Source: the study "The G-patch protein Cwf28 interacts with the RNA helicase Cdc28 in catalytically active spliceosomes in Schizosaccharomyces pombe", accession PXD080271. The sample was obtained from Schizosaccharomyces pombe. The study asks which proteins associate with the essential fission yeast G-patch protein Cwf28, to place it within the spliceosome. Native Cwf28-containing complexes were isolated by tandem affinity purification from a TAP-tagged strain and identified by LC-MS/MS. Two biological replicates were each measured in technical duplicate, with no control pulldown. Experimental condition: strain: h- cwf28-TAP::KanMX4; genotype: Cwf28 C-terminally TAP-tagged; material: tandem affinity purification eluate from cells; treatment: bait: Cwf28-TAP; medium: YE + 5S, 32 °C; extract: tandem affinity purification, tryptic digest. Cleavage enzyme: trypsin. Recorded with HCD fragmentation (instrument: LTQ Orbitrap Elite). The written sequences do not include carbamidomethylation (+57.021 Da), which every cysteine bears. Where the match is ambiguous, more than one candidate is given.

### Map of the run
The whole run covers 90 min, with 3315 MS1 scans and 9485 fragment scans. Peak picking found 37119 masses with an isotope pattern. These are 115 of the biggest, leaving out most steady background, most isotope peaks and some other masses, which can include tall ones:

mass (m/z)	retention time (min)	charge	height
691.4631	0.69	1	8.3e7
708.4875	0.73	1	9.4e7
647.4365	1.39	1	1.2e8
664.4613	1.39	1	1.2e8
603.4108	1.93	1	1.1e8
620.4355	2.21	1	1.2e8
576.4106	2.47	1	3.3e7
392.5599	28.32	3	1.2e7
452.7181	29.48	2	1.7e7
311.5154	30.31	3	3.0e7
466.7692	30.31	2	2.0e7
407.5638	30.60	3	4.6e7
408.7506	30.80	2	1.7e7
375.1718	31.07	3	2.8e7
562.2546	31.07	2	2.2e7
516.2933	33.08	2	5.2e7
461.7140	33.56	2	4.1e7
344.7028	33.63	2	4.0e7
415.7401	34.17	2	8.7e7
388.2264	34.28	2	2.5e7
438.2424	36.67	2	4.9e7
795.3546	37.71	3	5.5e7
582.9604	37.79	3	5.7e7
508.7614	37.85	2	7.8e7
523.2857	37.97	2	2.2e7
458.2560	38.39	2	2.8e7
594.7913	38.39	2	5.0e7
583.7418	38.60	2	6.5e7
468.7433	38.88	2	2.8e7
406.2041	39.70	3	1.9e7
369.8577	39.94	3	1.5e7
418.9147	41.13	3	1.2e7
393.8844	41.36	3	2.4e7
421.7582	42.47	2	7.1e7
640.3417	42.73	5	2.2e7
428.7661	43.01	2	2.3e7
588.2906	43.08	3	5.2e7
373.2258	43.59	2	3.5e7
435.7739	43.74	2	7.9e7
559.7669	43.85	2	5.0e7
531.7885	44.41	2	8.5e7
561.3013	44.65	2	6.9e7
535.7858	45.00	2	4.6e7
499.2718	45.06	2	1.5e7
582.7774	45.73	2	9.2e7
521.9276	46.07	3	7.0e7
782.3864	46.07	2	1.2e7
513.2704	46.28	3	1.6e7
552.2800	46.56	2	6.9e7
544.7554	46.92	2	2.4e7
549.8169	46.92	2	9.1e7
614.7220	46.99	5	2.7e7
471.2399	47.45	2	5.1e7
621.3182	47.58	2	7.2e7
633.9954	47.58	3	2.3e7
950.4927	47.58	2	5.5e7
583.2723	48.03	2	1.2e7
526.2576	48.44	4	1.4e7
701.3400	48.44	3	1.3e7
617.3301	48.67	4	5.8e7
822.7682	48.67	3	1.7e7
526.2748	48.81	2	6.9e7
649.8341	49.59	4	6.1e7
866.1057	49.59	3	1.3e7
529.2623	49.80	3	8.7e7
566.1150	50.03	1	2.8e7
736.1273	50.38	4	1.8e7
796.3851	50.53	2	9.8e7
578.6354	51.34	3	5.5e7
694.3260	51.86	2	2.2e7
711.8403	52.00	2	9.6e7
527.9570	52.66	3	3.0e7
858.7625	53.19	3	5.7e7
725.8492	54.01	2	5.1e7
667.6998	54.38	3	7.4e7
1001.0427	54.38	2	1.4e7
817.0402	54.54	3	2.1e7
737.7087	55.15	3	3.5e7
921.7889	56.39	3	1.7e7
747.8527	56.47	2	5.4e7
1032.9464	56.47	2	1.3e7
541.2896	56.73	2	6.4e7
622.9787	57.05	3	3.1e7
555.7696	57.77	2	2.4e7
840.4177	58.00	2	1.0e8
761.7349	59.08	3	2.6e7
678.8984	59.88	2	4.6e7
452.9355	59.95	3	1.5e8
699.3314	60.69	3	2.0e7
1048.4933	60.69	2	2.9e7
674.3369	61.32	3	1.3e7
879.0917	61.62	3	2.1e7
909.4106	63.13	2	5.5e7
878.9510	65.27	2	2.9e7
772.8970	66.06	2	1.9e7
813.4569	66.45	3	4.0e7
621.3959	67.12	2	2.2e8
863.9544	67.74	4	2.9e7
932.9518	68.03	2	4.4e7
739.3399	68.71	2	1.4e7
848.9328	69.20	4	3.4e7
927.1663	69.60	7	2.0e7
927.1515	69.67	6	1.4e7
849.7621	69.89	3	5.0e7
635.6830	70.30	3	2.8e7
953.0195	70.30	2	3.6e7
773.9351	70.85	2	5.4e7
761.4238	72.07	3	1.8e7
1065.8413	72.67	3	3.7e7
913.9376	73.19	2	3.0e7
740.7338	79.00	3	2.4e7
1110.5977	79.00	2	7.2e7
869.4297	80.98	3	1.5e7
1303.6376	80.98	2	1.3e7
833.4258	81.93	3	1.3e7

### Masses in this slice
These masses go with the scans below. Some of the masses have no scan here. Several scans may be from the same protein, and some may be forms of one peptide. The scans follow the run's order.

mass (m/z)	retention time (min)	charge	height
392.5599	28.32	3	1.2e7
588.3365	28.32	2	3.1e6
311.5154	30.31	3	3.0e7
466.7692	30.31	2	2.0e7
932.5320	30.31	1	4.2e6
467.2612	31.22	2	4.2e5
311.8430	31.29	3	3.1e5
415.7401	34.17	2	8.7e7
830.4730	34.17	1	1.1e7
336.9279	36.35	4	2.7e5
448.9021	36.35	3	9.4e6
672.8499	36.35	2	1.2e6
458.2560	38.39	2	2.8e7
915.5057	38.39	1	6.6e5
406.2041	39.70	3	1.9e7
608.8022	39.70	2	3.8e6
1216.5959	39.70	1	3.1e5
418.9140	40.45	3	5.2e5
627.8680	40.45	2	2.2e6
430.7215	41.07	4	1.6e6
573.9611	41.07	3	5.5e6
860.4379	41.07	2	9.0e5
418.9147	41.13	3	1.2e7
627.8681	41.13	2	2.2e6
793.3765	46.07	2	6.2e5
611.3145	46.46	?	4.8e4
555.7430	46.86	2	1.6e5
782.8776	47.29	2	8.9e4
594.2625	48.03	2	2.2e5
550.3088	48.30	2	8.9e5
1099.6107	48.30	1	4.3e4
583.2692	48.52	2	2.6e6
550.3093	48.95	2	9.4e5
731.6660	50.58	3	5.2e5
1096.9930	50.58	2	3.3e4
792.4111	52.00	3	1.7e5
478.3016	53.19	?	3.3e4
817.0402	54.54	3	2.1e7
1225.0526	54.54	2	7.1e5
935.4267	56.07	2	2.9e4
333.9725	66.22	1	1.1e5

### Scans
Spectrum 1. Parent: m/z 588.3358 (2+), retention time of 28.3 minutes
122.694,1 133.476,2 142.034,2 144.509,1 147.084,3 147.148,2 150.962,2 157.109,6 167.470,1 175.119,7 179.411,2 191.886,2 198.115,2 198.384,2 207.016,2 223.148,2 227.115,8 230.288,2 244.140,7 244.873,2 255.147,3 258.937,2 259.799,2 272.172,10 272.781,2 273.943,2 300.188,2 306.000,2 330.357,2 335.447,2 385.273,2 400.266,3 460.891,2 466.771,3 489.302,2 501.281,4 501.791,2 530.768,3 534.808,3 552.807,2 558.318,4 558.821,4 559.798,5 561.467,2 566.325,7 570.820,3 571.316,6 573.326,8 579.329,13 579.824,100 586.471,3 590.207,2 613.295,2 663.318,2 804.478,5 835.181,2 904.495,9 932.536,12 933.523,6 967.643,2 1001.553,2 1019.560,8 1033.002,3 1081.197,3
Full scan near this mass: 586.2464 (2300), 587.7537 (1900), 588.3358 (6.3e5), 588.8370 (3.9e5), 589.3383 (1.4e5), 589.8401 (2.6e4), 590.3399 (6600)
Candidate: SRQQYLKPR
Posterior probability: 99%
Protein: Pre-mRNA-splicing factor ATP-dependent RNA helicase-like protein cdc28 (cdc28, Q10752)
Annotated peaks: 157.109 y1-H2O | 175.119 y1 | 227.115 b2-NH3 | 244.140 b2 | 255.147 y2-NH3 | 272.172 y2 | 400.266 y3 | 466.771 y7^2+ | 501.281 b8^2+ | 579.329 precursor-H2O^2+ | 579.824 precursor-NH3^2+ | 663.318 b5 | 804.478 y6 | 904.495 b7 | 932.536 y7 | 1001.553 b8

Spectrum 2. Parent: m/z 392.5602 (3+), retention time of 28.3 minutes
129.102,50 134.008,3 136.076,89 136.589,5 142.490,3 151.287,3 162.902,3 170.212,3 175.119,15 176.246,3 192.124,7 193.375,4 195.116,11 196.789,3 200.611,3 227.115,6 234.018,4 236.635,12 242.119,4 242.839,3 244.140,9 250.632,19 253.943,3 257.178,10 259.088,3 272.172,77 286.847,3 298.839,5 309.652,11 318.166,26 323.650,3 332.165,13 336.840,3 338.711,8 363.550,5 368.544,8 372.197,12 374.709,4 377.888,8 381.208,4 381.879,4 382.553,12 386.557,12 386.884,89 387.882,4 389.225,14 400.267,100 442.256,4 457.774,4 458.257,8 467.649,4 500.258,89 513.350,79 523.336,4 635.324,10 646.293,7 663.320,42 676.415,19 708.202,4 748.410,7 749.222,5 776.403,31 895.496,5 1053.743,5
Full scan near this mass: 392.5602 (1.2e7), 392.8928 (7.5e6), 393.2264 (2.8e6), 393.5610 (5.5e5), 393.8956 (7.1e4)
Same neutral mass as scan 1, in a different charge state and at about the same time. Shared peaks include that scan's b2, b5, y1, y2 and y3.
Candidate: SRQQYLKPR
Posterior probability: 99%
Protein: Pre-mRNA-splicing factor ATP-dependent RNA helicase-like protein cdc28 (cdc28, Q10752)
Annotated peaks: 136.076 Y immonium | 136.589 y2^2+ | 175.119 y1 | 192.124 y3-NH3^2+ | 227.115 b2-NH3 | 242.119 b4-NH3^2+ | 244.140 b2 | 250.632 b4^2+ | 257.178 y4^2+ | 272.172 y2 | 323.650 b5-NH3^2+ | 332.165 b5^2+ | 338.711 y5^2+ | 363.550 y8^3+ | 372.197 b3 | 386.557 precursor-H2O^3+ | 386.884 precursor-NH3^3+ | 400.267 y3 | 458.257 y7-NH3^2+ | 500.258 b4 | 513.350 y4 | 635.324 a5 | 646.293 b5-NH3 | 663.320 b5 | 676.415 y5 | 748.410 a6 | 776.403 b6

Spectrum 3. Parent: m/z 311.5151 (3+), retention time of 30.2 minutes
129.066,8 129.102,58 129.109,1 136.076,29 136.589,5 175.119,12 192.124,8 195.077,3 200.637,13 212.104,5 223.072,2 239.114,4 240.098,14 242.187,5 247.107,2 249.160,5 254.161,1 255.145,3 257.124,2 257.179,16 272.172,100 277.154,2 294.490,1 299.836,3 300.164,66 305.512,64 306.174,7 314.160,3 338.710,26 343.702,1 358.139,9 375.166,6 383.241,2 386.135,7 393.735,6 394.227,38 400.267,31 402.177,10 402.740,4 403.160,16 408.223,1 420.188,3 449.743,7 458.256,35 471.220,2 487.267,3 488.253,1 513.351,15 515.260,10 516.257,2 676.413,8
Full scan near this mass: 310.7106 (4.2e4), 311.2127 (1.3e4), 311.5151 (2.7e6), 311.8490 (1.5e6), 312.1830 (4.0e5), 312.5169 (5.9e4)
Against scan 1, this peptide measures about 243.13 Da lighter. Shared peaks include scan 1's y1, y2 and y3. Moved by the same mass: that scan's b5 to 420.188 (b3 here).
Candidate: QQYLKPR
Posterior probability: 99%
Protein: Pre-mRNA-splicing factor ATP-dependent RNA helicase-like protein cdc28 (cdc28, Q10752)
Annotated peaks: 136.076 Y immonium | 136.589 y2^2+ | 175.119 y1 | 192.124 y3-NH3^2+ | 200.637 y3^2+ | 239.114 b2-H2O | 240.098 b2-NH3 | 242.187 int. LK | 249.160 int. YL-CO | 254.161 y2-H2O | 255.145 y2-NH3 | 257.124 b2 | 257.179 y4^2+ | 272.172 y2 | 277.154 int. YL | 305.512 precursor-H2O^3+ | 338.710 y5^2+ | 383.241 y3-NH3 | 394.227 y6-NH3^2+ | 400.267 y3 | 402.177 b3-H2O | 402.740 y6^2+ | 403.160 b3-NH3 | 420.188 b3 | 513.351 y4 | 515.260 b4-H2O | 676.413 y5

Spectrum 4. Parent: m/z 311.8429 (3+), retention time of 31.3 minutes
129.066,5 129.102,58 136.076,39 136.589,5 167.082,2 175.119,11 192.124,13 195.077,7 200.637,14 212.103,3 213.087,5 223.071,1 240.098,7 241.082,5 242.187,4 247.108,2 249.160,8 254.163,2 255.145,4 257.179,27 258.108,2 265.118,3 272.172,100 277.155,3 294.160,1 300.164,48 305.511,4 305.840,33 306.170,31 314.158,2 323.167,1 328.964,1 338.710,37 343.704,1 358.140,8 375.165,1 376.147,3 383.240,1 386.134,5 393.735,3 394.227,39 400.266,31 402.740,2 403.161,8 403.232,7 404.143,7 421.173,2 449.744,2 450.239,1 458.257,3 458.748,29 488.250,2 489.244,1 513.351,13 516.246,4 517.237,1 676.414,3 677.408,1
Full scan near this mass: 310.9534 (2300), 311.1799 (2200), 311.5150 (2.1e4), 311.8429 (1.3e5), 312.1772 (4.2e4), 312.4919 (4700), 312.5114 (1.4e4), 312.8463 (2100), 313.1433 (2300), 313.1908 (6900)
Relative to scan 3, this peptide measures about 0.98 Da heavier. Shared peaks include that scan's y2, y2^2+, y3, y3^2+, y4, y4^2+, y5 and y5^2+. Shifted by that mass, divided by the ion's charge: scan 3's b2 to 258.108, b3 to 421.173, y6^2+ to 403.232.
Candidate: QQ[Deamidated]YLKPR
Posterior probability: 85%
Also possible: Q[Deamidated]QYLKPR (confidence 10%)
Protein: Pre-mRNA-splicing factor ATP-dependent RNA helicase-like protein cdc28 (cdc28, Q10752)
Annotated peaks for the first candidate: 136.076 Y immonium | 136.589 y2^2+ | 175.119 y1 | 192.124 y3-NH3^2+ | 200.637 y3^2+ | 240.098 b2-H2O | 241.082 b2-NH3 | 242.187 int. LK | 249.160 int. YL-CO | 254.163 y2-H2O | 255.145 y2-NH3 | 257.179 y4^2+ | 258.108 b2 | 272.172 y2 | 277.155 int. YL | 305.840 precursor-H2O^3+ | 306.170 precursor-NH3^3+ | 323.167 b5-NH3^2+ | 338.710 y5^2+ | 383.240 y3-NH3 | 400.266 y3 | 403.161 b3-H2O | 403.232 y6^2+ | 404.143 b3-NH3 | 421.173 b3 | 513.351 y4 | 516.246 b4-H2O | 676.414 y5

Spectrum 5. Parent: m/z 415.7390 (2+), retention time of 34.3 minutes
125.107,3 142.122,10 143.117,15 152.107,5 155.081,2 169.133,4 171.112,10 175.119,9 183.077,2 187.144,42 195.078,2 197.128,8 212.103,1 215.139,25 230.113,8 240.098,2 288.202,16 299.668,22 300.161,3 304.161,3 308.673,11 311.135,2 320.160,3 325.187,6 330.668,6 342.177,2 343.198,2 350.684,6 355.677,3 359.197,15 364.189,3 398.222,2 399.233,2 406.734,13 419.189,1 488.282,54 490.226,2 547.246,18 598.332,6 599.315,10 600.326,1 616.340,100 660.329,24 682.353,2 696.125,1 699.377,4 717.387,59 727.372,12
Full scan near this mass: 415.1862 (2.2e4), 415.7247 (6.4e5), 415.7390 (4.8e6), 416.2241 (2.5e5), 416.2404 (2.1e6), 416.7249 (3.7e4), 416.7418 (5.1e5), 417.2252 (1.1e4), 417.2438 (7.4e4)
Candidate: LTQAEIR
Posterior probability: 99%
Protein: Pre-mRNA-splicing factor ATP-dependent RNA helicase-like protein cdc28 (cdc28, Q10752)
Annotated peaks: 175.119 y1 | 187.144 a2 | 197.128 b2-H2O | 212.103 int. TQ-H2O | 215.139 b2 | 230.113 int. TQ | 288.202 y2 | 299.668 y5-H2O^2+ | 300.161 y5-NH3^2+ | 308.673 y5^2+ | 325.187 b3-H2O | 343.198 b3 | 350.684 y6-NH3^2+ | 359.197 y6^2+ | 399.233 y3-H2O | 406.734 precursor-H2O^2+ | 488.282 y4 | 598.332 y5-H2O | 599.315 y5-NH3 | 616.340 y5 | 699.377 y6-H2O | 717.387 y6

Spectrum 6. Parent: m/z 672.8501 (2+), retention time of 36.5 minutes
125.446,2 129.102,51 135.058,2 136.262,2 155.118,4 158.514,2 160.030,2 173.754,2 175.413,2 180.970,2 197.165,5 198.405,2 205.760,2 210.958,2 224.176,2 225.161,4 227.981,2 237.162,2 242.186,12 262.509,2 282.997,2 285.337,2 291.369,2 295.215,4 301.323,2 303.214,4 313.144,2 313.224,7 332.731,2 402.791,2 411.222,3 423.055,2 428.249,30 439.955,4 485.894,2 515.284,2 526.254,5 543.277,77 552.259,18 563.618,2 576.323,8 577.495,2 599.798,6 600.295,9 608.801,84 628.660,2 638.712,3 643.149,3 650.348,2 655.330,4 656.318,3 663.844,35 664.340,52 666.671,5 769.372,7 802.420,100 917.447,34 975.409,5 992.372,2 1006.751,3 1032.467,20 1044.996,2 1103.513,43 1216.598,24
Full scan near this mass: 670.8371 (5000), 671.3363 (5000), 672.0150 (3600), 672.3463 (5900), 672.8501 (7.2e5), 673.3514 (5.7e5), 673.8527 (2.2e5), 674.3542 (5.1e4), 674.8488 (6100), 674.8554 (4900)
Candidate: KLADDPESWRK
Posterior probability: 99%
Protein: Pre-mRNA-splicing factor ATP-dependent RNA helicase-like protein cdc28 (cdc28, Q10752)
Annotated peaks: 129.102 y1-H2O | 224.176 b2-H2O | 225.161 b2-NH3 | 242.186 b2 | 295.215 b3-H2O | 303.214 y2 | 313.224 b3 | 411.222 b4-NH3 | 428.249 b4 | 515.284 a5 | 526.254 b5-NH3 | 543.277 b5 | 552.259 y9^2+ | 576.323 y4 | 599.798 b10^2+ | 600.295 b10^2+ isotope | 608.801 y10^2+ | 656.318 int. PESWR | 663.844 precursor-H2O^2+ | 664.340 precursor-NH3^2+ | 769.372 b7 | 802.420 y6 | 917.447 y7 | 1032.467 y8 | 1103.513 y9 | 1216.598 y10

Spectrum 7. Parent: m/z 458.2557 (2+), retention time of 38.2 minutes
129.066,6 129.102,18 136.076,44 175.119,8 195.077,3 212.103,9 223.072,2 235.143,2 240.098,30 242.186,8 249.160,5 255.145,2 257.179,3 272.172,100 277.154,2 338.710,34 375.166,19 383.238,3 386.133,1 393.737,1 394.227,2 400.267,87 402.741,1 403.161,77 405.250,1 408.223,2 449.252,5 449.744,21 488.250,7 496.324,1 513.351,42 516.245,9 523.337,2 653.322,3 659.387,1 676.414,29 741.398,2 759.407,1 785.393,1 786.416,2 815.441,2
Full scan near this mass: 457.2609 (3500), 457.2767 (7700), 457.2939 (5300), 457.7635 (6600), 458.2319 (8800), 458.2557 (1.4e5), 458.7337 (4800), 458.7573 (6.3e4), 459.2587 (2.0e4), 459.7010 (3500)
Relative to scan 3, this peptide measures about 17.03 Da lighter. Recurring here: that scan's y1, y2, y3, y4, y4^2+, y5, y5^2+ and y6^2+. Shifted by that mass: that scan's b2 to 240.098, b3 to 403.161.
Candidate: [Gln->pyro-Glu]-QQYLKPR
Posterior probability: 99%
Protein: Pre-mRNA-splicing factor ATP-dependent RNA helicase-like protein cdc28 (cdc28, Q10752)
Annotated peaks: 136.076 Y immonium | 175.119 y1 | 212.103 a2 | 223.072 b2-NH3 | 240.098 b2 | 242.186 int. LK | 249.160 int. YL-CO | 255.145 y2-NH3 | 257.179 y4^2+ | 272.172 y2 | 277.154 int. YL | 338.710 y5^2+ | 375.166 a3 | 383.238 y3-NH3 | 386.133 b3-NH3 | 394.227 y6-NH3^2+ | 400.267 y3 | 402.741 y6^2+ | 403.161 b3 | 405.250 int. YLK | 449.252 precursor-H2O^2+ | 449.744 precursor-NH3^2+ | 488.250 a4 | 496.324 y4-NH3 | 513.351 y4 | 516.245 b4 | 659.387 y5-NH3 | 676.414 y5 | 741.398 b6

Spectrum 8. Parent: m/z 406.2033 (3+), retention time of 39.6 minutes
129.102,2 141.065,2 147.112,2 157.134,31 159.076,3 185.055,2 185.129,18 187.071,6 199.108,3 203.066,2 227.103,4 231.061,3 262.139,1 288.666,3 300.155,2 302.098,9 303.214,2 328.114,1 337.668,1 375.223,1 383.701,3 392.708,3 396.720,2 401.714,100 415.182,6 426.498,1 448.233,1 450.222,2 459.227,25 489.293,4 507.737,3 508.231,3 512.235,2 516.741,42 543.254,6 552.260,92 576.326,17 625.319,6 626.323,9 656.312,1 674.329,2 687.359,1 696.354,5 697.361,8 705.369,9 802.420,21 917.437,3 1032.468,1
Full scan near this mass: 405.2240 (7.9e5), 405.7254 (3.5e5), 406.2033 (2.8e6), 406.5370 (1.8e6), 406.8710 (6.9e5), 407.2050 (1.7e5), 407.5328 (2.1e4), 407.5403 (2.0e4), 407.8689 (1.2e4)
Compared with scan 6, the neutral mass is about 128.10 Da lighter. The peaks in common include that scan's y2, y4, y6, y8 and y9^2+. Shifted by that mass: that scan's b3 to 185.129 (b2 here), b4 to 300.155 (b3 here), b5 to 415.182 (b4 here).
Candidate: LADDPESWRK
Posterior probability: 99%
Protein: Pre-mRNA-splicing factor ATP-dependent RNA helicase-like protein cdc28 (cdc28, Q10752)
Annotated peaks: 129.102 y1-H2O | 147.112 y1 | 157.134 a2 | 159.076 int. AD-CO | 185.129 b2 | 187.071 int. AD | 199.108 int. PE-CO | 203.066 int. DD-CO | 227.103 int. PE | 231.061 int. DD | 288.666 y4^2+ | 300.155 b3 | 302.098 int. ADD | 303.214 y2 | 328.114 int. DDP | 392.708 y6-H2O^2+ | 401.714 y6^2+ | 415.182 b4 | 450.222 y7-H2O^2+ | 459.227 y7^2+ | 489.293 y3 | 507.737 y8-H2O^2+ | 508.231 y8-NH3^2+ | 512.235 b5 | 516.741 y8^2+ | 543.254 y9-H2O^2+ | 552.260 y9^2+ | 576.326 y4 | 656.312 int. PESWR | 687.359 y5-H2O | 705.369 y5 | 802.420 y6 | 1032.468 y8

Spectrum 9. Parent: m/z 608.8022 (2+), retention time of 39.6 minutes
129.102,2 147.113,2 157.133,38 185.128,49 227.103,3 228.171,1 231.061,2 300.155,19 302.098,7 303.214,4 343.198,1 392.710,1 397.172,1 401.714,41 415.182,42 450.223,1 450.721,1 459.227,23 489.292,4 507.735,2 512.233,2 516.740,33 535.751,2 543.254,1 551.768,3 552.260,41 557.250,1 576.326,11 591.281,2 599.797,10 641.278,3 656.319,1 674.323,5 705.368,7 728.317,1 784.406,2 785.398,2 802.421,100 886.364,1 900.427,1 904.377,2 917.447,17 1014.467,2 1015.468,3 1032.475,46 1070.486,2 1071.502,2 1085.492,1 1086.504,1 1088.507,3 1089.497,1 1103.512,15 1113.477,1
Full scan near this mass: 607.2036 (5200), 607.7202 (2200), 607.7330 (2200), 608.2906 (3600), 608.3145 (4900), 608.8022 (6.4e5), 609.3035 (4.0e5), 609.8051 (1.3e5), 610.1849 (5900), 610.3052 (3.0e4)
The same neutral mass as scan 8, in a different charge state and at about the same time. The peaks in common include scan 8's y4, y5, y6, y6^2+, y7^2+, y8, y8^2+ and y9^2+.
Candidate: LADDPESWRK
Posterior probability: 99%
Protein: Pre-mRNA-splicing factor ATP-dependent RNA helicase-like protein cdc28 (cdc28, Q10752)
Annotated peaks: 129.102 y1-H2O | 147.113 y1 | 157.133 a2 | 185.128 b2 | 227.103 int. PE | 231.061 int. DD | 300.155 b3 | 302.098 int. ADD | 303.214 y2 | 392.710 y6-H2O^2+ | 397.172 b4-H2O | 401.714 y6^2+ | 415.182 b4 | 450.223 y7-H2O^2+ | 459.227 y7^2+ | 489.292 y3 | 507.735 y8-H2O^2+ | 512.233 b5 | 516.740 y8^2+ | 535.751 b9^2+ | 543.254 y9-H2O^2+ | 552.260 y9^2+ | 576.326 y4 | 599.797 precursor-H2O^2+ | 641.278 b6 | 656.319 int. PESWR | 705.368 y5 | 728.317 b7 | 784.406 y6-H2O | 785.398 y6-NH3 | 802.421 y6 | 900.427 y7-NH3 | 917.447 y7 | 1014.467 y8-H2O | 1015.468 y8-H2O isotope | 1032.475 y8 | 1070.486 b9 | 1085.492 y9-H2O | 1086.504 y9-H2O isotope | 1103.512 y9

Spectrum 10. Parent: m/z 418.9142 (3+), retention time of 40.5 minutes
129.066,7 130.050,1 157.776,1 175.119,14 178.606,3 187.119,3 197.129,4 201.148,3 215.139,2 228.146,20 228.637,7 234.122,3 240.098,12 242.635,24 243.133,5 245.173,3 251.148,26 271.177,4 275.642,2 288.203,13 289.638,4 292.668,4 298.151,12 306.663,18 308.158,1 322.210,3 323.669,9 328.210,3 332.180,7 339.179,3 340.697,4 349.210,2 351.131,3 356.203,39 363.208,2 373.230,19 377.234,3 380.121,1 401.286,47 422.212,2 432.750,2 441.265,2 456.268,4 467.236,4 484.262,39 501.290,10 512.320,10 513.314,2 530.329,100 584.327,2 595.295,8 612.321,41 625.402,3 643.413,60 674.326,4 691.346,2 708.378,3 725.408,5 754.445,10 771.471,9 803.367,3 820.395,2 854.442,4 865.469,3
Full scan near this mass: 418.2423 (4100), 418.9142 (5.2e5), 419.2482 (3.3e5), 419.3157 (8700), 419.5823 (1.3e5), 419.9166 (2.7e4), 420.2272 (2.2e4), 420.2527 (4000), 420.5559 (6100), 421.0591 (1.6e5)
Candidate: RAQQQLEILR
Posterior probability: 99%
Protein: Pre-mRNA-splicing factor ATP-dependent RNA helicase-like protein cdc28 (cdc28, Q10752)
Annotated peaks: 175.119 y1 | 178.606 b3^2+ | 201.148 y3^2+ | 215.139 int. LE-CO | 228.146 b2 | 234.122 b4-NH3^2+ | 242.635 b4^2+ | 243.133 int. LE | 271.177 y2-NH3 | 288.203 y2 | 298.151 b5-NH3^2+ | 306.663 b5^2+ | 322.210 y5^2+ | 328.210 a3 | 339.179 b3-NH3 | 356.203 b3 | 363.208 b6^2+ | 377.234 y6-H2O^2+ | 401.286 y3 | 441.265 y7-H2O^2+ | 456.268 a4 | 467.236 b4-NH3 | 484.262 b4 | 512.320 y4-H2O | 530.329 y4 | 584.327 a5 | 595.295 b5-NH3 | 612.321 b5 | 625.402 y5-H2O | 643.413 y5 | 708.378 b6-NH3 | 725.408 b6 | 754.445 y6-NH3 | 771.471 y6 | 854.442 b7

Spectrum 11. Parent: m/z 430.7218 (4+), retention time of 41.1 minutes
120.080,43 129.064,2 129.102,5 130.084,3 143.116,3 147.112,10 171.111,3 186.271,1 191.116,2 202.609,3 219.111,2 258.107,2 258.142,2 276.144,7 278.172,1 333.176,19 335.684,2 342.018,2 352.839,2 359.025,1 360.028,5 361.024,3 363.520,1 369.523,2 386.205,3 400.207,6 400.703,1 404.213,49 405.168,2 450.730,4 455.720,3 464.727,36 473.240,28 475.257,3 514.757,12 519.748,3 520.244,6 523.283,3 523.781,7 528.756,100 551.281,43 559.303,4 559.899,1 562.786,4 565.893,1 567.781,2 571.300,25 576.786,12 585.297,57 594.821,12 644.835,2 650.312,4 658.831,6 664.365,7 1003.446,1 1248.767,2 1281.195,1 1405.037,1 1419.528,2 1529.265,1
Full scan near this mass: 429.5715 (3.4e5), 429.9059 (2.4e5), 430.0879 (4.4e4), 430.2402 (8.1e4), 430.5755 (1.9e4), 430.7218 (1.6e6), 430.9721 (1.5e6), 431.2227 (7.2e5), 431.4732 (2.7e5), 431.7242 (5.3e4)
Candidate: REIRDEEQLFAGEK
Posterior probability: 99%
Protein: Pre-mRNA-splicing factor ATP-dependent RNA helicase-like protein cdc28 (cdc28, Q10752)
Annotated peaks: 120.080 F immonium | 129.064 int. AG | 129.102 y1-H2O | 130.084 y1-NH3 | 147.112 y1 | 191.116 b3-H2O^2+ | 202.609 y4^2+ | 219.111 int. FA | 258.107 int. EQ | 258.142 y2-H2O | 276.144 y5^2+ | 278.172 b4^2+ | 333.176 y3 | 335.684 b5^2+ | 352.839 b8^3+ | 386.205 y4-H2O | 400.207 b6^2+ | 404.213 y4 | 455.720 b7-H2O^2+ | 464.727 b7^2+ | 519.748 b8-H2O^2+ | 520.244 b8-NH3^2+ | 528.756 b8^2+ | 551.281 y5 | 576.786 b9-NH3^2+ | 585.297 b9^2+ | 650.312 b10-NH3^2+ | 658.831 b10^2+ | 664.365 y6

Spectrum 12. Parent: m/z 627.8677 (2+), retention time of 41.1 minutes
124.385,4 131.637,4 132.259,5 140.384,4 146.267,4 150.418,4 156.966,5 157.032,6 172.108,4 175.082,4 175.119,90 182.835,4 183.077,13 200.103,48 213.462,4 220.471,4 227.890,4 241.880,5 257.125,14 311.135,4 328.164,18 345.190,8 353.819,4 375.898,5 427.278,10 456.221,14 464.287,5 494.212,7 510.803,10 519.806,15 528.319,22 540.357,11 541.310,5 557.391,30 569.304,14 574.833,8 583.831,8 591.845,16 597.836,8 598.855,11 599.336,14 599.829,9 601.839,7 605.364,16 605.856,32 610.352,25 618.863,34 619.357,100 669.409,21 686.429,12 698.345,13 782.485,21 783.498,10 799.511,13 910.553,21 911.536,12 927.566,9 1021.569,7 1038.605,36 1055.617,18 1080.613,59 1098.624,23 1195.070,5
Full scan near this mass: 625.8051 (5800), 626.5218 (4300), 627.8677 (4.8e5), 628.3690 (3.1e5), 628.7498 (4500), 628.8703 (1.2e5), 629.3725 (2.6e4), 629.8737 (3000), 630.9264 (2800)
Candidate: AQQQLEILRR
Posterior probability: 99%
Protein: Pre-mRNA-splicing factor ATP-dependent RNA helicase-like protein cdc28 (cdc28, Q10752)
Annotated peaks: 172.108 a2 | 175.119 y1 | 183.077 b2-NH3 | 200.103 b2 | 257.125 int. QQ | 311.135 b3-NH3 | 328.164 b3 | 427.278 y3-NH3 | 456.221 b4 | 464.287 y7^2+ | 519.806 y8-NH3^2+ | 528.319 y8^2+ | 540.357 y4-NH3 | 541.310 a5 | 557.391 y4 | 569.304 b5 | 583.831 y9-NH3^2+ | 618.863 precursor-H2O^2+ | 619.357 precursor-NH3^2+ | 669.409 y5-NH3 | 686.429 y5 | 698.345 b6 | 782.485 y6-NH3 | 799.511 y6 | 910.553 y7-NH3 | 927.566 y7 | 1038.605 y8-NH3 | 1055.617 y8 | 1080.613 b9

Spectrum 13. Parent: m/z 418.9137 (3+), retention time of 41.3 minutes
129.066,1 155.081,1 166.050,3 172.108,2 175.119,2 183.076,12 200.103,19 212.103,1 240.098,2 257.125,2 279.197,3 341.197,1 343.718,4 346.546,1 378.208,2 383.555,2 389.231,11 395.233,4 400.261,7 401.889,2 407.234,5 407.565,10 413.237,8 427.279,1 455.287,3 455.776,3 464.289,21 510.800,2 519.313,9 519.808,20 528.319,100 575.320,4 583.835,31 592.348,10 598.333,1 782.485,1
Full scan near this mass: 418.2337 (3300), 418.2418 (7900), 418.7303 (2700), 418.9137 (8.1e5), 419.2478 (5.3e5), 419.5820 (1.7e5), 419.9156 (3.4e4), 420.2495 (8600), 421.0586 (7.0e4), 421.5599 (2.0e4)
The same neutral mass as scan 12, in a different charge state and at about the same time. Recurring here: that scan's b2, y1, y7^2+ and y8^2+.
Candidate: AQQQLEILRR
Posterior probability: 99%
Protein: Pre-mRNA-splicing factor ATP-dependent RNA helicase-like protein cdc28 (cdc28, Q10752)
Annotated peaks: 172.108 a2 | 175.119 y1 | 183.076 b2-NH3 | 200.103 b2 | 257.125 int. QQ | 279.197 y4^2+ | 343.718 y5^2+ | 395.233 y9^3+ | 400.261 y6^2+ | 413.237 precursor-NH3^3+ | 427.279 y3-NH3 | 455.287 y7-H2O^2+ | 455.776 y7-NH3^2+ | 464.289 y7^2+ | 519.313 y8-H2O^2+ | 519.808 y8-NH3^2+ | 528.319 y8^2+ | 583.835 y9-NH3^2+ | 592.348 y9^2+ | 782.485 y6-NH3

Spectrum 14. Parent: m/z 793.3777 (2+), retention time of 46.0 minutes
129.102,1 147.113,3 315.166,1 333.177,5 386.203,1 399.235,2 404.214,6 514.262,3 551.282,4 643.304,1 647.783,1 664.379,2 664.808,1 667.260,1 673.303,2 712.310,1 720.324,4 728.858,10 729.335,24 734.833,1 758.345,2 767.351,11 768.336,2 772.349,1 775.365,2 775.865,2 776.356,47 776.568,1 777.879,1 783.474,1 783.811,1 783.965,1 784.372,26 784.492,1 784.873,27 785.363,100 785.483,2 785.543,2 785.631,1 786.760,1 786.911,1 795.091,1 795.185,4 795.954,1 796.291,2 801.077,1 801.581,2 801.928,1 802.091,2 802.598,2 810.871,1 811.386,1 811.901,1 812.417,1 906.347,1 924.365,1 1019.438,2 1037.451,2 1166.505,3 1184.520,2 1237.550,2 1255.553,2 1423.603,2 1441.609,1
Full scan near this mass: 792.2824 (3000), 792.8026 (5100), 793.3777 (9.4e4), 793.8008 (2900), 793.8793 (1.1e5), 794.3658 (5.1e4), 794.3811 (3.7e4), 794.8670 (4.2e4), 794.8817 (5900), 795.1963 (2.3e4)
Relative to scan 11, the neutral mass is about 134.12 Da lighter. The peaks in common include that scan's y1, y3, y4 and y5.
Candidate: EIRDEEQLFAGEK plus a sodium ion in place of a proton (+21.982 Da), site not determined
Posterior probability: 75%
Protein: Pre-mRNA-splicing factor ATP-dependent RNA helicase-like protein cdc28 (cdc28, Q10752), if the peptide is right
Annotated peaks: 129.102 y1-H2O | 147.113 y1 | 315.166 y3-H2O | 333.177 y3 | 386.203 y4-H2O | 399.235 b3 | 404.214 y4 | 514.262 b4 | 551.282 y5 | 643.304 b5 | 720.324 b12^2+ | 728.858 y12^2+ | 784.372 precursor-H2O^2+ | 784.873 precursor-H2O^2+ isotope

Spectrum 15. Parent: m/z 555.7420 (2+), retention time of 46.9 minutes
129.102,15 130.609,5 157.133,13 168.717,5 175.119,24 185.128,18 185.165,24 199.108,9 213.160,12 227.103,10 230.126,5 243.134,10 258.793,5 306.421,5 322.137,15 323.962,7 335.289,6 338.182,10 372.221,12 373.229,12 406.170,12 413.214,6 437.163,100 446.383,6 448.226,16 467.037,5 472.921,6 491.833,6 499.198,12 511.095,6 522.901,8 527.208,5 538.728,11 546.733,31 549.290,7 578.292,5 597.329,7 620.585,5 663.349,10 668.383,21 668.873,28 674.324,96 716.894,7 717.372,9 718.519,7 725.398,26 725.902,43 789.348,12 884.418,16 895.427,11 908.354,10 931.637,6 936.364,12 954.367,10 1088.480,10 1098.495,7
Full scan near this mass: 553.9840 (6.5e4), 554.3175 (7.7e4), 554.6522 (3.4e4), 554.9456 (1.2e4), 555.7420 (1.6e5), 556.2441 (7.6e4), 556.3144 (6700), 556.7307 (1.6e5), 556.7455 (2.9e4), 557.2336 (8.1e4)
Candidate: LADDPESWR with a sodium ion in place of a proton (+21.982 Da) (unlocalised)
Posterior probability: 90%
Protein: Pre-mRNA-splicing factor ATP-dependent RNA helicase-like protein cdc28 (cdc28, Q10752)
Annotated peaks: 157.133 a2 | 175.119 y1 | 185.128 b2 | 199.108 int. PE-CO | 227.103 int. PE | 322.137 b3 | 437.163 b4 | 448.226 y3 | 499.198 y8^2+ | 546.733 precursor-H2O^2+ | 674.324 y5 | 789.348 y6 | 908.354 y7-H2O | 936.364 b8

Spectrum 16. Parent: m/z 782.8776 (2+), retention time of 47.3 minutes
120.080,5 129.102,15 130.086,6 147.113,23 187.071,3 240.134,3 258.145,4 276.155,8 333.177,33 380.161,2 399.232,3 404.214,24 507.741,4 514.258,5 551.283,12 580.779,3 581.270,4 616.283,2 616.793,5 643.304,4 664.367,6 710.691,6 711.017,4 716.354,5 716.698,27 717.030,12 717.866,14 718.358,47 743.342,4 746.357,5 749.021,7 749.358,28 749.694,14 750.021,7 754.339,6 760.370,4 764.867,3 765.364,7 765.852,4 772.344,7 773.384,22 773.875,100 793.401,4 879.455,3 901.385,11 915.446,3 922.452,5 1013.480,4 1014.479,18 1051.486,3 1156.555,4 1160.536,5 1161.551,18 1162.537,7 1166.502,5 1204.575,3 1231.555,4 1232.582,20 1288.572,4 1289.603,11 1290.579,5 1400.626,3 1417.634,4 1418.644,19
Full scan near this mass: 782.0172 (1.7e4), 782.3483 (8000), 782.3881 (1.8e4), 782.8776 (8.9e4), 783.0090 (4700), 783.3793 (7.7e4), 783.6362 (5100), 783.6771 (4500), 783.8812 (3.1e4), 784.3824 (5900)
Against scan 11, this peptide measures about 155.12 Da lighter. The peaks in common include scan 11's y1, y3, y4, y5 and y6. Moved by the same mass, divided by the ion's charge: scan 11's b9^2+ to 507.741 (b8^2+ here), b10^2+ to 581.270 (b9^2+ here).
Candidate: EIRDEEQ[Deamidated]LFAGEK
Posterior probability: 99%
Protein: Pre-mRNA-splicing factor ATP-dependent RNA helicase-like protein cdc28 (cdc28, Q10752)
Annotated peaks: 120.080 F immonium | 129.102 y1-H2O | 130.086 y1-NH3 | 147.113 y1 | 187.071 int. GE | 258.145 y2-H2O | 276.155 y2 | 333.177 y3 | 399.232 b3 | 404.214 y4 | 507.741 b8^2+ | 514.258 b4 | 551.283 y5 | 581.270 b9^2+ | 616.793 b10^2+ | 643.304 b5 | 664.367 y6 | 718.358 y12^2+ | 754.339 b6-H2O | 772.344 b6 | 773.875 precursor-H2O^2+ | 793.401 y7 | 901.385 b7 | 922.452 y8 | 1014.479 b8 | 1051.486 y9 | 1161.551 b9 | 1232.582 b10 | 1289.603 b11 | 1400.626 b12-H2O | 1418.644 b12

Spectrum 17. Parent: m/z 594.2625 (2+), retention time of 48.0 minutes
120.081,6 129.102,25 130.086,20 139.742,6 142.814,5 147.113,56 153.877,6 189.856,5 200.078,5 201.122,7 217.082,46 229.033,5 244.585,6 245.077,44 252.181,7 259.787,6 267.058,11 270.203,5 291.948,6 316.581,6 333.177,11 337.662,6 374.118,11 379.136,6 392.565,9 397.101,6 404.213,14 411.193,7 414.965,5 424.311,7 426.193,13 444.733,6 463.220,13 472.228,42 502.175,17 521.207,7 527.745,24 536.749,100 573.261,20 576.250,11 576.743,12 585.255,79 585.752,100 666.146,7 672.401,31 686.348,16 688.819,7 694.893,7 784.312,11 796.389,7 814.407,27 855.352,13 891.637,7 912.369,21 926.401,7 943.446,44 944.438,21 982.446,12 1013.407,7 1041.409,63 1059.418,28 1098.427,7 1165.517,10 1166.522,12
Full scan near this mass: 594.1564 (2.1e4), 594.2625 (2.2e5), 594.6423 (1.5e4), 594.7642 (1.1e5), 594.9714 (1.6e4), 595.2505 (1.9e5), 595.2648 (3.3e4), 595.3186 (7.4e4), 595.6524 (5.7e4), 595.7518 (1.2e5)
Candidate: no confident match

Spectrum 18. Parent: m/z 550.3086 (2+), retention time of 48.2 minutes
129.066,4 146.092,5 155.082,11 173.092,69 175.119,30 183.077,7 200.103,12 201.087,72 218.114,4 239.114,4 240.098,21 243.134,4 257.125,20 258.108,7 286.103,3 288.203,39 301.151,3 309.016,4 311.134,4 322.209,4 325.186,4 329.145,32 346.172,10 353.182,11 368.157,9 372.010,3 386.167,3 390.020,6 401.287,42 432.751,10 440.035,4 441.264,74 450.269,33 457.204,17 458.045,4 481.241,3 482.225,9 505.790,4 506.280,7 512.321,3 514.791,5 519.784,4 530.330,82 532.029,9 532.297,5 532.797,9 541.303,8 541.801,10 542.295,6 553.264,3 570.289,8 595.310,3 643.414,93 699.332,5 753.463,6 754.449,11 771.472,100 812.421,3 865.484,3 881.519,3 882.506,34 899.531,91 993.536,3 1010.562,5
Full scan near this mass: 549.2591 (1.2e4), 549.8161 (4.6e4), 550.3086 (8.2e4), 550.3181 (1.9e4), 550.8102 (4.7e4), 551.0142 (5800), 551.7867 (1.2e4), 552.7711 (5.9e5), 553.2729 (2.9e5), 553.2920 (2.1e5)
Against scan 10, this peptide measures about 155.12 Da lighter. Recurring here: scan 10's y1, y2, y3, y4, y5, y5^2+ and y6. Shifted by that mass: scan 10's b3 to 201.087 (b2 here), b4 to 329.145 (b3 here), b5 to 457.204 (b4 here), b6 to 570.289 (b5 here), b7 to 699.332 (b6 here).
Candidate: AQ[Deamidated]QQLEILR
Posterior probability: 98%
Protein: Pre-mRNA-splicing factor ATP-dependent RNA helicase-like protein cdc28 (cdc28, Q10752)
Annotated peaks: 173.092 a2 | 175.119 y1 | 183.077 b2-H2O | 201.087 b2 | 243.134 int. LE | 257.125 int. QQ | 258.108 int. Q[Deamidated]Q | 288.203 y2 | 301.151 a3 | 311.134 b3-H2O | 322.209 y5^2+ | 329.145 b3 | 386.167 int. Q[Deamidated]QQ | 401.287 y3 | 441.264 y7-H2O^2+ | 450.269 y7^2+ | 457.204 b4 | 505.790 y8-H2O^2+ | 506.280 y8-NH3^2+ | 512.321 y4-H2O | 514.791 y8^2+ | 530.330 y4 | 541.303 precursor-H2O^2+ | 541.801 precursor-NH3^2+ | 542.295 a5 | 553.264 b5-NH3 | 570.289 b5 | 643.414 y5 | 699.332 b6 | 753.463 y6-H2O | 754.449 y6-NH3 | 771.472 y6 | 812.421 b7 | 881.519 y7-H2O | 882.506 y7-NH3 | 899.531 y7 | 1010.562 y8-H2O

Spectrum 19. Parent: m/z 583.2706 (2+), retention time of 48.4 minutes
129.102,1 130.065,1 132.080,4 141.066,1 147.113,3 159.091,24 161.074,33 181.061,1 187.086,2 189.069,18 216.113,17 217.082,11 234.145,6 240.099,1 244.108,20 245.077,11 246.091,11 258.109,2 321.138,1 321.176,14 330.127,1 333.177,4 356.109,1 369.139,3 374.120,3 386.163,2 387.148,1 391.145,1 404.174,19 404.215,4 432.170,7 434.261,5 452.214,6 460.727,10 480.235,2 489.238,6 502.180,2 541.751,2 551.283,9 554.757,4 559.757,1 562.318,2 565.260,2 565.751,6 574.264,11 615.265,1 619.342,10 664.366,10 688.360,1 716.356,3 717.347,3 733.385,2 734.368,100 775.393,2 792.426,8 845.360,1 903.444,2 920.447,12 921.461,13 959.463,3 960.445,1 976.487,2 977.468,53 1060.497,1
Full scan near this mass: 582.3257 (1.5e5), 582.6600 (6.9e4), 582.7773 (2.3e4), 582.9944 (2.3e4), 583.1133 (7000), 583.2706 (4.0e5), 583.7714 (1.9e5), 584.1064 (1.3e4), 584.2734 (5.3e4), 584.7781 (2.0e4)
Relative to scan 11, the neutral mass is about 554.33 Da lighter. The peaks in common include that scan's y1, y3, y4, y5 and y6.
Candidate: DEEQLFAGEK
Posterior probability: 99%
Protein: Pre-mRNA-splicing factor ATP-dependent RNA helicase-like protein cdc28 (cdc28, Q10752)
Annotated peaks: 129.102 y1-H2O | 147.113 y1 | 217.082 a2 | 245.077 b2 | 333.177 y3 | 356.109 b3-H2O | 374.120 b3 | 404.215 y4 | 502.180 b4 | 551.283 y5 | 574.264 precursor-H2O^2+ | 615.265 b5 | 664.366 y6 | 775.393 y7-NH3 | 792.426 y7 | 921.461 y8

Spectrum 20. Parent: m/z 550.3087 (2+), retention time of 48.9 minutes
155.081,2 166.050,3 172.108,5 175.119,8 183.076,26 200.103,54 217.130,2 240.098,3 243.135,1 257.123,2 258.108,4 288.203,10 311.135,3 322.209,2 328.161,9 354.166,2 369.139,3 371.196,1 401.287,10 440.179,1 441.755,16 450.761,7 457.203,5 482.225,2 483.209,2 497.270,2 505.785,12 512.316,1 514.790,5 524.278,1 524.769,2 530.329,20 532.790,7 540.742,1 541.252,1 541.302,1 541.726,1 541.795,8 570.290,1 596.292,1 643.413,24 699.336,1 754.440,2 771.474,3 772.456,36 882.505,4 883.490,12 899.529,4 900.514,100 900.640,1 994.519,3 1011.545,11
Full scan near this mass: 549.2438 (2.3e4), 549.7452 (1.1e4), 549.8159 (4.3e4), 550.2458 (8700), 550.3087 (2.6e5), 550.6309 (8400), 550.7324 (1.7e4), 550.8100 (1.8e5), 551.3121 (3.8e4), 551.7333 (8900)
Same precursor as scan 18. A modification may sit on another residue here, which would move the fragments between the two sites. Recurring here: that scan's b6, y1, y2, y3, y4, y5, y5^2+ and y8^2+.
Candidate: AQQQ[Deamidated]LEILR
Posterior probability: 99%
Protein: Pre-mRNA-splicing factor ATP-dependent RNA helicase-like protein cdc28 (cdc28, Q10752)
Annotated peaks: 172.108 a2 | 175.119 y1 | 183.076 b2-NH3 | 200.103 b2 | 243.135 int. Q[Deamidated]L | 257.123 int. QQ | 258.108 int. QQ[Deamidated] | 288.203 y2 | 311.135 b3-NH3 | 322.209 y5^2+ | 328.161 b3 | 401.287 y3 | 440.179 b4-NH3 | 441.755 y7-H2O^2+ | 450.761 y7^2+ | 457.203 b4 | 505.785 y8-H2O^2+ | 512.316 y4-H2O | 514.790 y8^2+ | 530.329 y4 | 541.302 precursor-H2O^2+ | 541.795 precursor-NH3^2+ | 570.290 b5 | 643.413 y5 | 699.336 b6 | 754.440 y6-H2O | 772.456 y6 | 882.505 y7-H2O | 883.490 y7-NH3 | 900.514 y7 | 1011.545 y8-NH3

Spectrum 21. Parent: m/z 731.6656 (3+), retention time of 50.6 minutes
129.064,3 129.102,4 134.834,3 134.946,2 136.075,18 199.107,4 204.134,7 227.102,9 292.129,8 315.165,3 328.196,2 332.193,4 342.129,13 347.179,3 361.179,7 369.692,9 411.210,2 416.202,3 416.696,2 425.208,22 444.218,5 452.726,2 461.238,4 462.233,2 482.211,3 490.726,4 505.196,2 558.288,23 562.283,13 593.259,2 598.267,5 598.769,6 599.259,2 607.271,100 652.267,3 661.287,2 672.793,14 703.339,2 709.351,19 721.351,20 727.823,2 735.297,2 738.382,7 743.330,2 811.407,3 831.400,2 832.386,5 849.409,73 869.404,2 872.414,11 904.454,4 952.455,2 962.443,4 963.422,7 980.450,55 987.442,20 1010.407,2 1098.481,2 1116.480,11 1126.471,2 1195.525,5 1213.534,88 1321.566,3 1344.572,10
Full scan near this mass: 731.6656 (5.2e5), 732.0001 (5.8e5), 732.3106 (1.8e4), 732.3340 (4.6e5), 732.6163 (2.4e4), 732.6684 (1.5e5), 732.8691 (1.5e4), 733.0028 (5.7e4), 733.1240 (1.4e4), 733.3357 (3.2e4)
Candidate: KQATEYQMPEDYFTEQGK
Posterior probability: 99%
Protein: Pre-mRNA-splicing factor ATP-dependent RNA helicase-like protein cdc28 (cdc28, Q10752)
Annotated peaks: 129.102 y1-H2O | 136.075 Y immonium | 199.107 int. PE-CO | 204.134 y2 | 227.102 int. PE | 292.129 int. YQ | 315.165 y3-NH3 | 328.196 b3 | 332.193 y3 | 342.129 int. PED | 361.179 b6^2+ | 416.202 b7-H2O^2+ | 416.696 b7-NH3^2+ | 425.208 b7^2+ | 461.238 y4 | 482.211 b8-NH3^2+ | 490.726 b8^2+ | 505.196 int. PEDY | 558.288 b5 | 562.283 y5 | 598.267 y10-H2O^2+ | 598.769 y10-H2O^2+ isotope | 607.271 y10^2+ | 661.287 b11^2+ | 672.793 y11^2+ | 703.339 b6-H2O | 709.351 y6 | 721.351 b6 | 831.400 b7-H2O | 832.386 b7-NH3 | 849.409 b7 | 872.414 y7 | 952.455 a8 | 962.443 b8-H2O | 963.422 b8-NH3 | 980.450 b8 | 987.442 y8 | 1098.481 y9-H2O | 1116.480 y9 | 1195.525 y10-H2O | 1213.534 y10 | 1321.566 b11 | 1344.572 y11

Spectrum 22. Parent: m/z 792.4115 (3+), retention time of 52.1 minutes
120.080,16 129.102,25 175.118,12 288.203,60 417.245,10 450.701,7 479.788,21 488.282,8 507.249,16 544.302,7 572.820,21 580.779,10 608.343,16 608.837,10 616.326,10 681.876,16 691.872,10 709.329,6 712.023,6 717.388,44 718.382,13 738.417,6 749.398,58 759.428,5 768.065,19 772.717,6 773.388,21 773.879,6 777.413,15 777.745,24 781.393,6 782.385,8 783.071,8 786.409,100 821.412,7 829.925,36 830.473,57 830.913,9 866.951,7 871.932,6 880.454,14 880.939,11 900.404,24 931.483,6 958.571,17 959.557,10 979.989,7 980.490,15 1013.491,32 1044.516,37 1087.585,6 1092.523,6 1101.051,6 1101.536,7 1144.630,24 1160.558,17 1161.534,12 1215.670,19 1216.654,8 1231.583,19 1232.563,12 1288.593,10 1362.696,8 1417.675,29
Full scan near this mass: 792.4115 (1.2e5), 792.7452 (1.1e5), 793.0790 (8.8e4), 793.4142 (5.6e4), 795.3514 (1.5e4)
Compared with scan 5, the neutral mass is about 1544.75 Da heavier. Recurring here: scan 5's y1, y2, y4 and y6.
Candidate: EIRDEEQLFAGEKLTQAEIR
Posterior probability: 99%
Protein: Pre-mRNA-splicing factor ATP-dependent RNA helicase-like protein cdc28 (cdc28, Q10752)
Annotated peaks: 120.080 F immonium | 175.118 y1 | 288.203 y2 | 417.245 y3 | 450.701 b7^2+ | 479.788 y8^2+ | 488.282 y4 | 507.249 b8^2+ | 544.302 y9^2+ | 572.820 y10^2+ | 580.779 b9^2+ | 608.343 y11^2+ | 681.876 y12^2+ | 709.329 b12^2+ | 717.388 y6 | 738.417 y13^2+ | 749.398 y19^3+ | 773.388 b13^2+ | 786.409 precursor-H2O^3+ | 821.412 b14-NH3^2+ | 829.925 b14^2+ | 830.473 y7 | 866.951 y15^2+ | 871.932 b15-NH3^2+ | 880.454 b15^2+ | 900.404 b7 | 931.483 y16^2+ | 958.571 y8 | 979.989 b17^2+ | 980.490 y17-NH3^2+ | 1013.491 b8 | 1044.516 b18^2+ | 1092.523 b19-NH3^2+ | 1101.051 b19^2+ | 1144.630 y10 | 1160.558 b9 | 1215.670 y11 | 1231.583 b10 | 1288.593 b11 | 1417.675 b12

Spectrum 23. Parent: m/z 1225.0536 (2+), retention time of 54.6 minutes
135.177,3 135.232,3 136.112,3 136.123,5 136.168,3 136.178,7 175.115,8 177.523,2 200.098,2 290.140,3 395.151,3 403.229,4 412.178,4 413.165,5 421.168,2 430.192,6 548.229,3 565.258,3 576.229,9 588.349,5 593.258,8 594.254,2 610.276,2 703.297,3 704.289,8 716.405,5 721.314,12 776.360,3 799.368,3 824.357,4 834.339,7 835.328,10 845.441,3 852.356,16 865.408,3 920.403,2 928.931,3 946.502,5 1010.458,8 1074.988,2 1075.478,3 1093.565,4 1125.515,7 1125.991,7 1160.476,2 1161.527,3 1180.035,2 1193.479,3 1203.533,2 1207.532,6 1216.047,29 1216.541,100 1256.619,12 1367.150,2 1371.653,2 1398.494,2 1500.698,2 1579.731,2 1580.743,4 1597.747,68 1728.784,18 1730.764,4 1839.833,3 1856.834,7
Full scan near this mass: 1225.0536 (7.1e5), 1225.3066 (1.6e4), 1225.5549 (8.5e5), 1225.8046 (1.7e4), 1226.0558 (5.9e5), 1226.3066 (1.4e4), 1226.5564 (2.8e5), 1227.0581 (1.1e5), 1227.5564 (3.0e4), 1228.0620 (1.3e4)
Candidate: QATEYQMPEDYFTEQGKLDR
Posterior probability: 99%
Protein: Pre-mRNA-splicing factor ATP-dependent RNA helicase-like protein cdc28 (cdc28, Q10752)
Annotated peaks: 290.140 y2 | 403.229 y3 | 412.178 b4-H2O | 413.165 b4-NH3 | 430.192 b4 | 565.258 a5 | 576.229 b5-NH3 | 588.349 y5 | 593.258 b5 | 703.297 b6-H2O | 704.289 b6-NH3 | 716.405 y6 | 721.314 b6 | 799.368 y13^2+ | 824.357 a7 | 834.339 b7-H2O | 835.328 b7-NH3 | 845.441 y7 | 852.356 b7 | 920.403 y15-NH3^2+ | 928.931 y15^2+ | 946.502 y8 | 1010.458 y16^2+ | 1074.988 y17^2+ | 1093.565 y9 | 1125.515 y18^2+ | 1193.479 b10 | 1216.047 precursor-H2O^2+ | 1216.541 precursor-NH3^2+ | 1256.619 y10 | 1371.653 y11 | 1500.698 y12 | 1579.731 y13-H2O | 1580.743 y13-NH3 | 1597.747 y13 | 1728.784 y14 | 1839.833 y15-NH3 | 1856.834 y15

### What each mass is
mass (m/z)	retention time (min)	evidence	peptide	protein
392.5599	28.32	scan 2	SRQQYLKPR	cdc28
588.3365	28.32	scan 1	SRQQYLKPR	cdc28
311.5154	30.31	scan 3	QQYLKPR	cdc28
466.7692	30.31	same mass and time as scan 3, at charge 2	QQYLKPR	cdc28
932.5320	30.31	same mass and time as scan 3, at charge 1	QQYLKPR	cdc28
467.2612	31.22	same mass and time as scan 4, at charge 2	QQ[Deamidated]YLKPR (site uncertain)	cdc28
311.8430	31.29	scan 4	QQ[Deamidated]YLKPR (site uncertain)	cdc28
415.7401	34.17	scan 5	LTQAEIR	cdc28
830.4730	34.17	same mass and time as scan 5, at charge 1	LTQAEIR	cdc28
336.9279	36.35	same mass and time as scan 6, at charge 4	KLADDPESWRK	cdc28
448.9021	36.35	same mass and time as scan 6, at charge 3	KLADDPESWRK	cdc28
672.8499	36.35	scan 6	KLADDPESWRK	cdc28
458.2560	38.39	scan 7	[Gln->pyro-Glu]-QQYLKPR	cdc28
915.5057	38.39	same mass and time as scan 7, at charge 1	[Gln->pyro-Glu]-QQYLKPR	cdc28
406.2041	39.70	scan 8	LADDPESWRK	cdc28
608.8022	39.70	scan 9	LADDPESWRK	cdc28
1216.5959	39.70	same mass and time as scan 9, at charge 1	LADDPESWRK	cdc28
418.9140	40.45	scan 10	RAQQQLEILR	cdc28
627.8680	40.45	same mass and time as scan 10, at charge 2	RAQQQLEILR	cdc28
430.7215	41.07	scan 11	REIRDEEQLFAGEK	cdc28
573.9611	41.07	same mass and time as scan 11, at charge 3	REIRDEEQLFAGEK	cdc28
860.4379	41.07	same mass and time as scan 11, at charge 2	REIRDEEQLFAGEK	cdc28
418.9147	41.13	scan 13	AQQQLEILRR	cdc28
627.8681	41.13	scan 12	AQQQLEILRR	cdc28
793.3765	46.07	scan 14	EIRDEEQLFAGEK plus a sodium ion in place of a proton (+21.982 Da), site not determined (uncertain)	cdc28, if the peptide is right
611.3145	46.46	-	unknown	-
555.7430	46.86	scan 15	LADDPESWR with a sodium ion in place of a proton (+21.982 Da) (unlocalised)	cdc28
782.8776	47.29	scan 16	EIRDEEQ[Deamidated]LFAGEK	cdc28
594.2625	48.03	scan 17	unknown	-
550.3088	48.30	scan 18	AQ[Deamidated]QQLEILR	cdc28
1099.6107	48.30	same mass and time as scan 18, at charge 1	AQ[Deamidated]QQLEILR	cdc28
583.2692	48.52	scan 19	DEEQLFAGEK	cdc28
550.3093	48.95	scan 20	AQQQ[Deamidated]LEILR	cdc28
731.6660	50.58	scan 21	KQATEYQMPEDYFTEQGK	cdc28
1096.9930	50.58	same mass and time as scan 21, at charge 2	KQATEYQMPEDYFTEQGK	cdc28
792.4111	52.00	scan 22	EIRDEEQLFAGEKLTQAEIR	cdc28
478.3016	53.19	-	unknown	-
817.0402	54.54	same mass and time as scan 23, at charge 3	QATEYQMPEDYFTEQGKLDR	cdc28
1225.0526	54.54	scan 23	QATEYQMPEDYFTEQGKLDR	cdc28
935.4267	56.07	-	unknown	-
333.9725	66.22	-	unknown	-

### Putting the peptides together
- Scans 1, 2, 3, 4, 5, 6, 7, 8, 9, 10, 11, 12, 13, 15, 16, 18, 19, 20, 21, 22 and 23: 15 peptides of Pre-mRNA-splicing factor ATP-dependent RNA helicase-like protein cdc28 (cdc28, Q10752). These scans cover residues 220-230, 239-277 and 297-317 of its 1055 residues. Scan 14 may belong here too.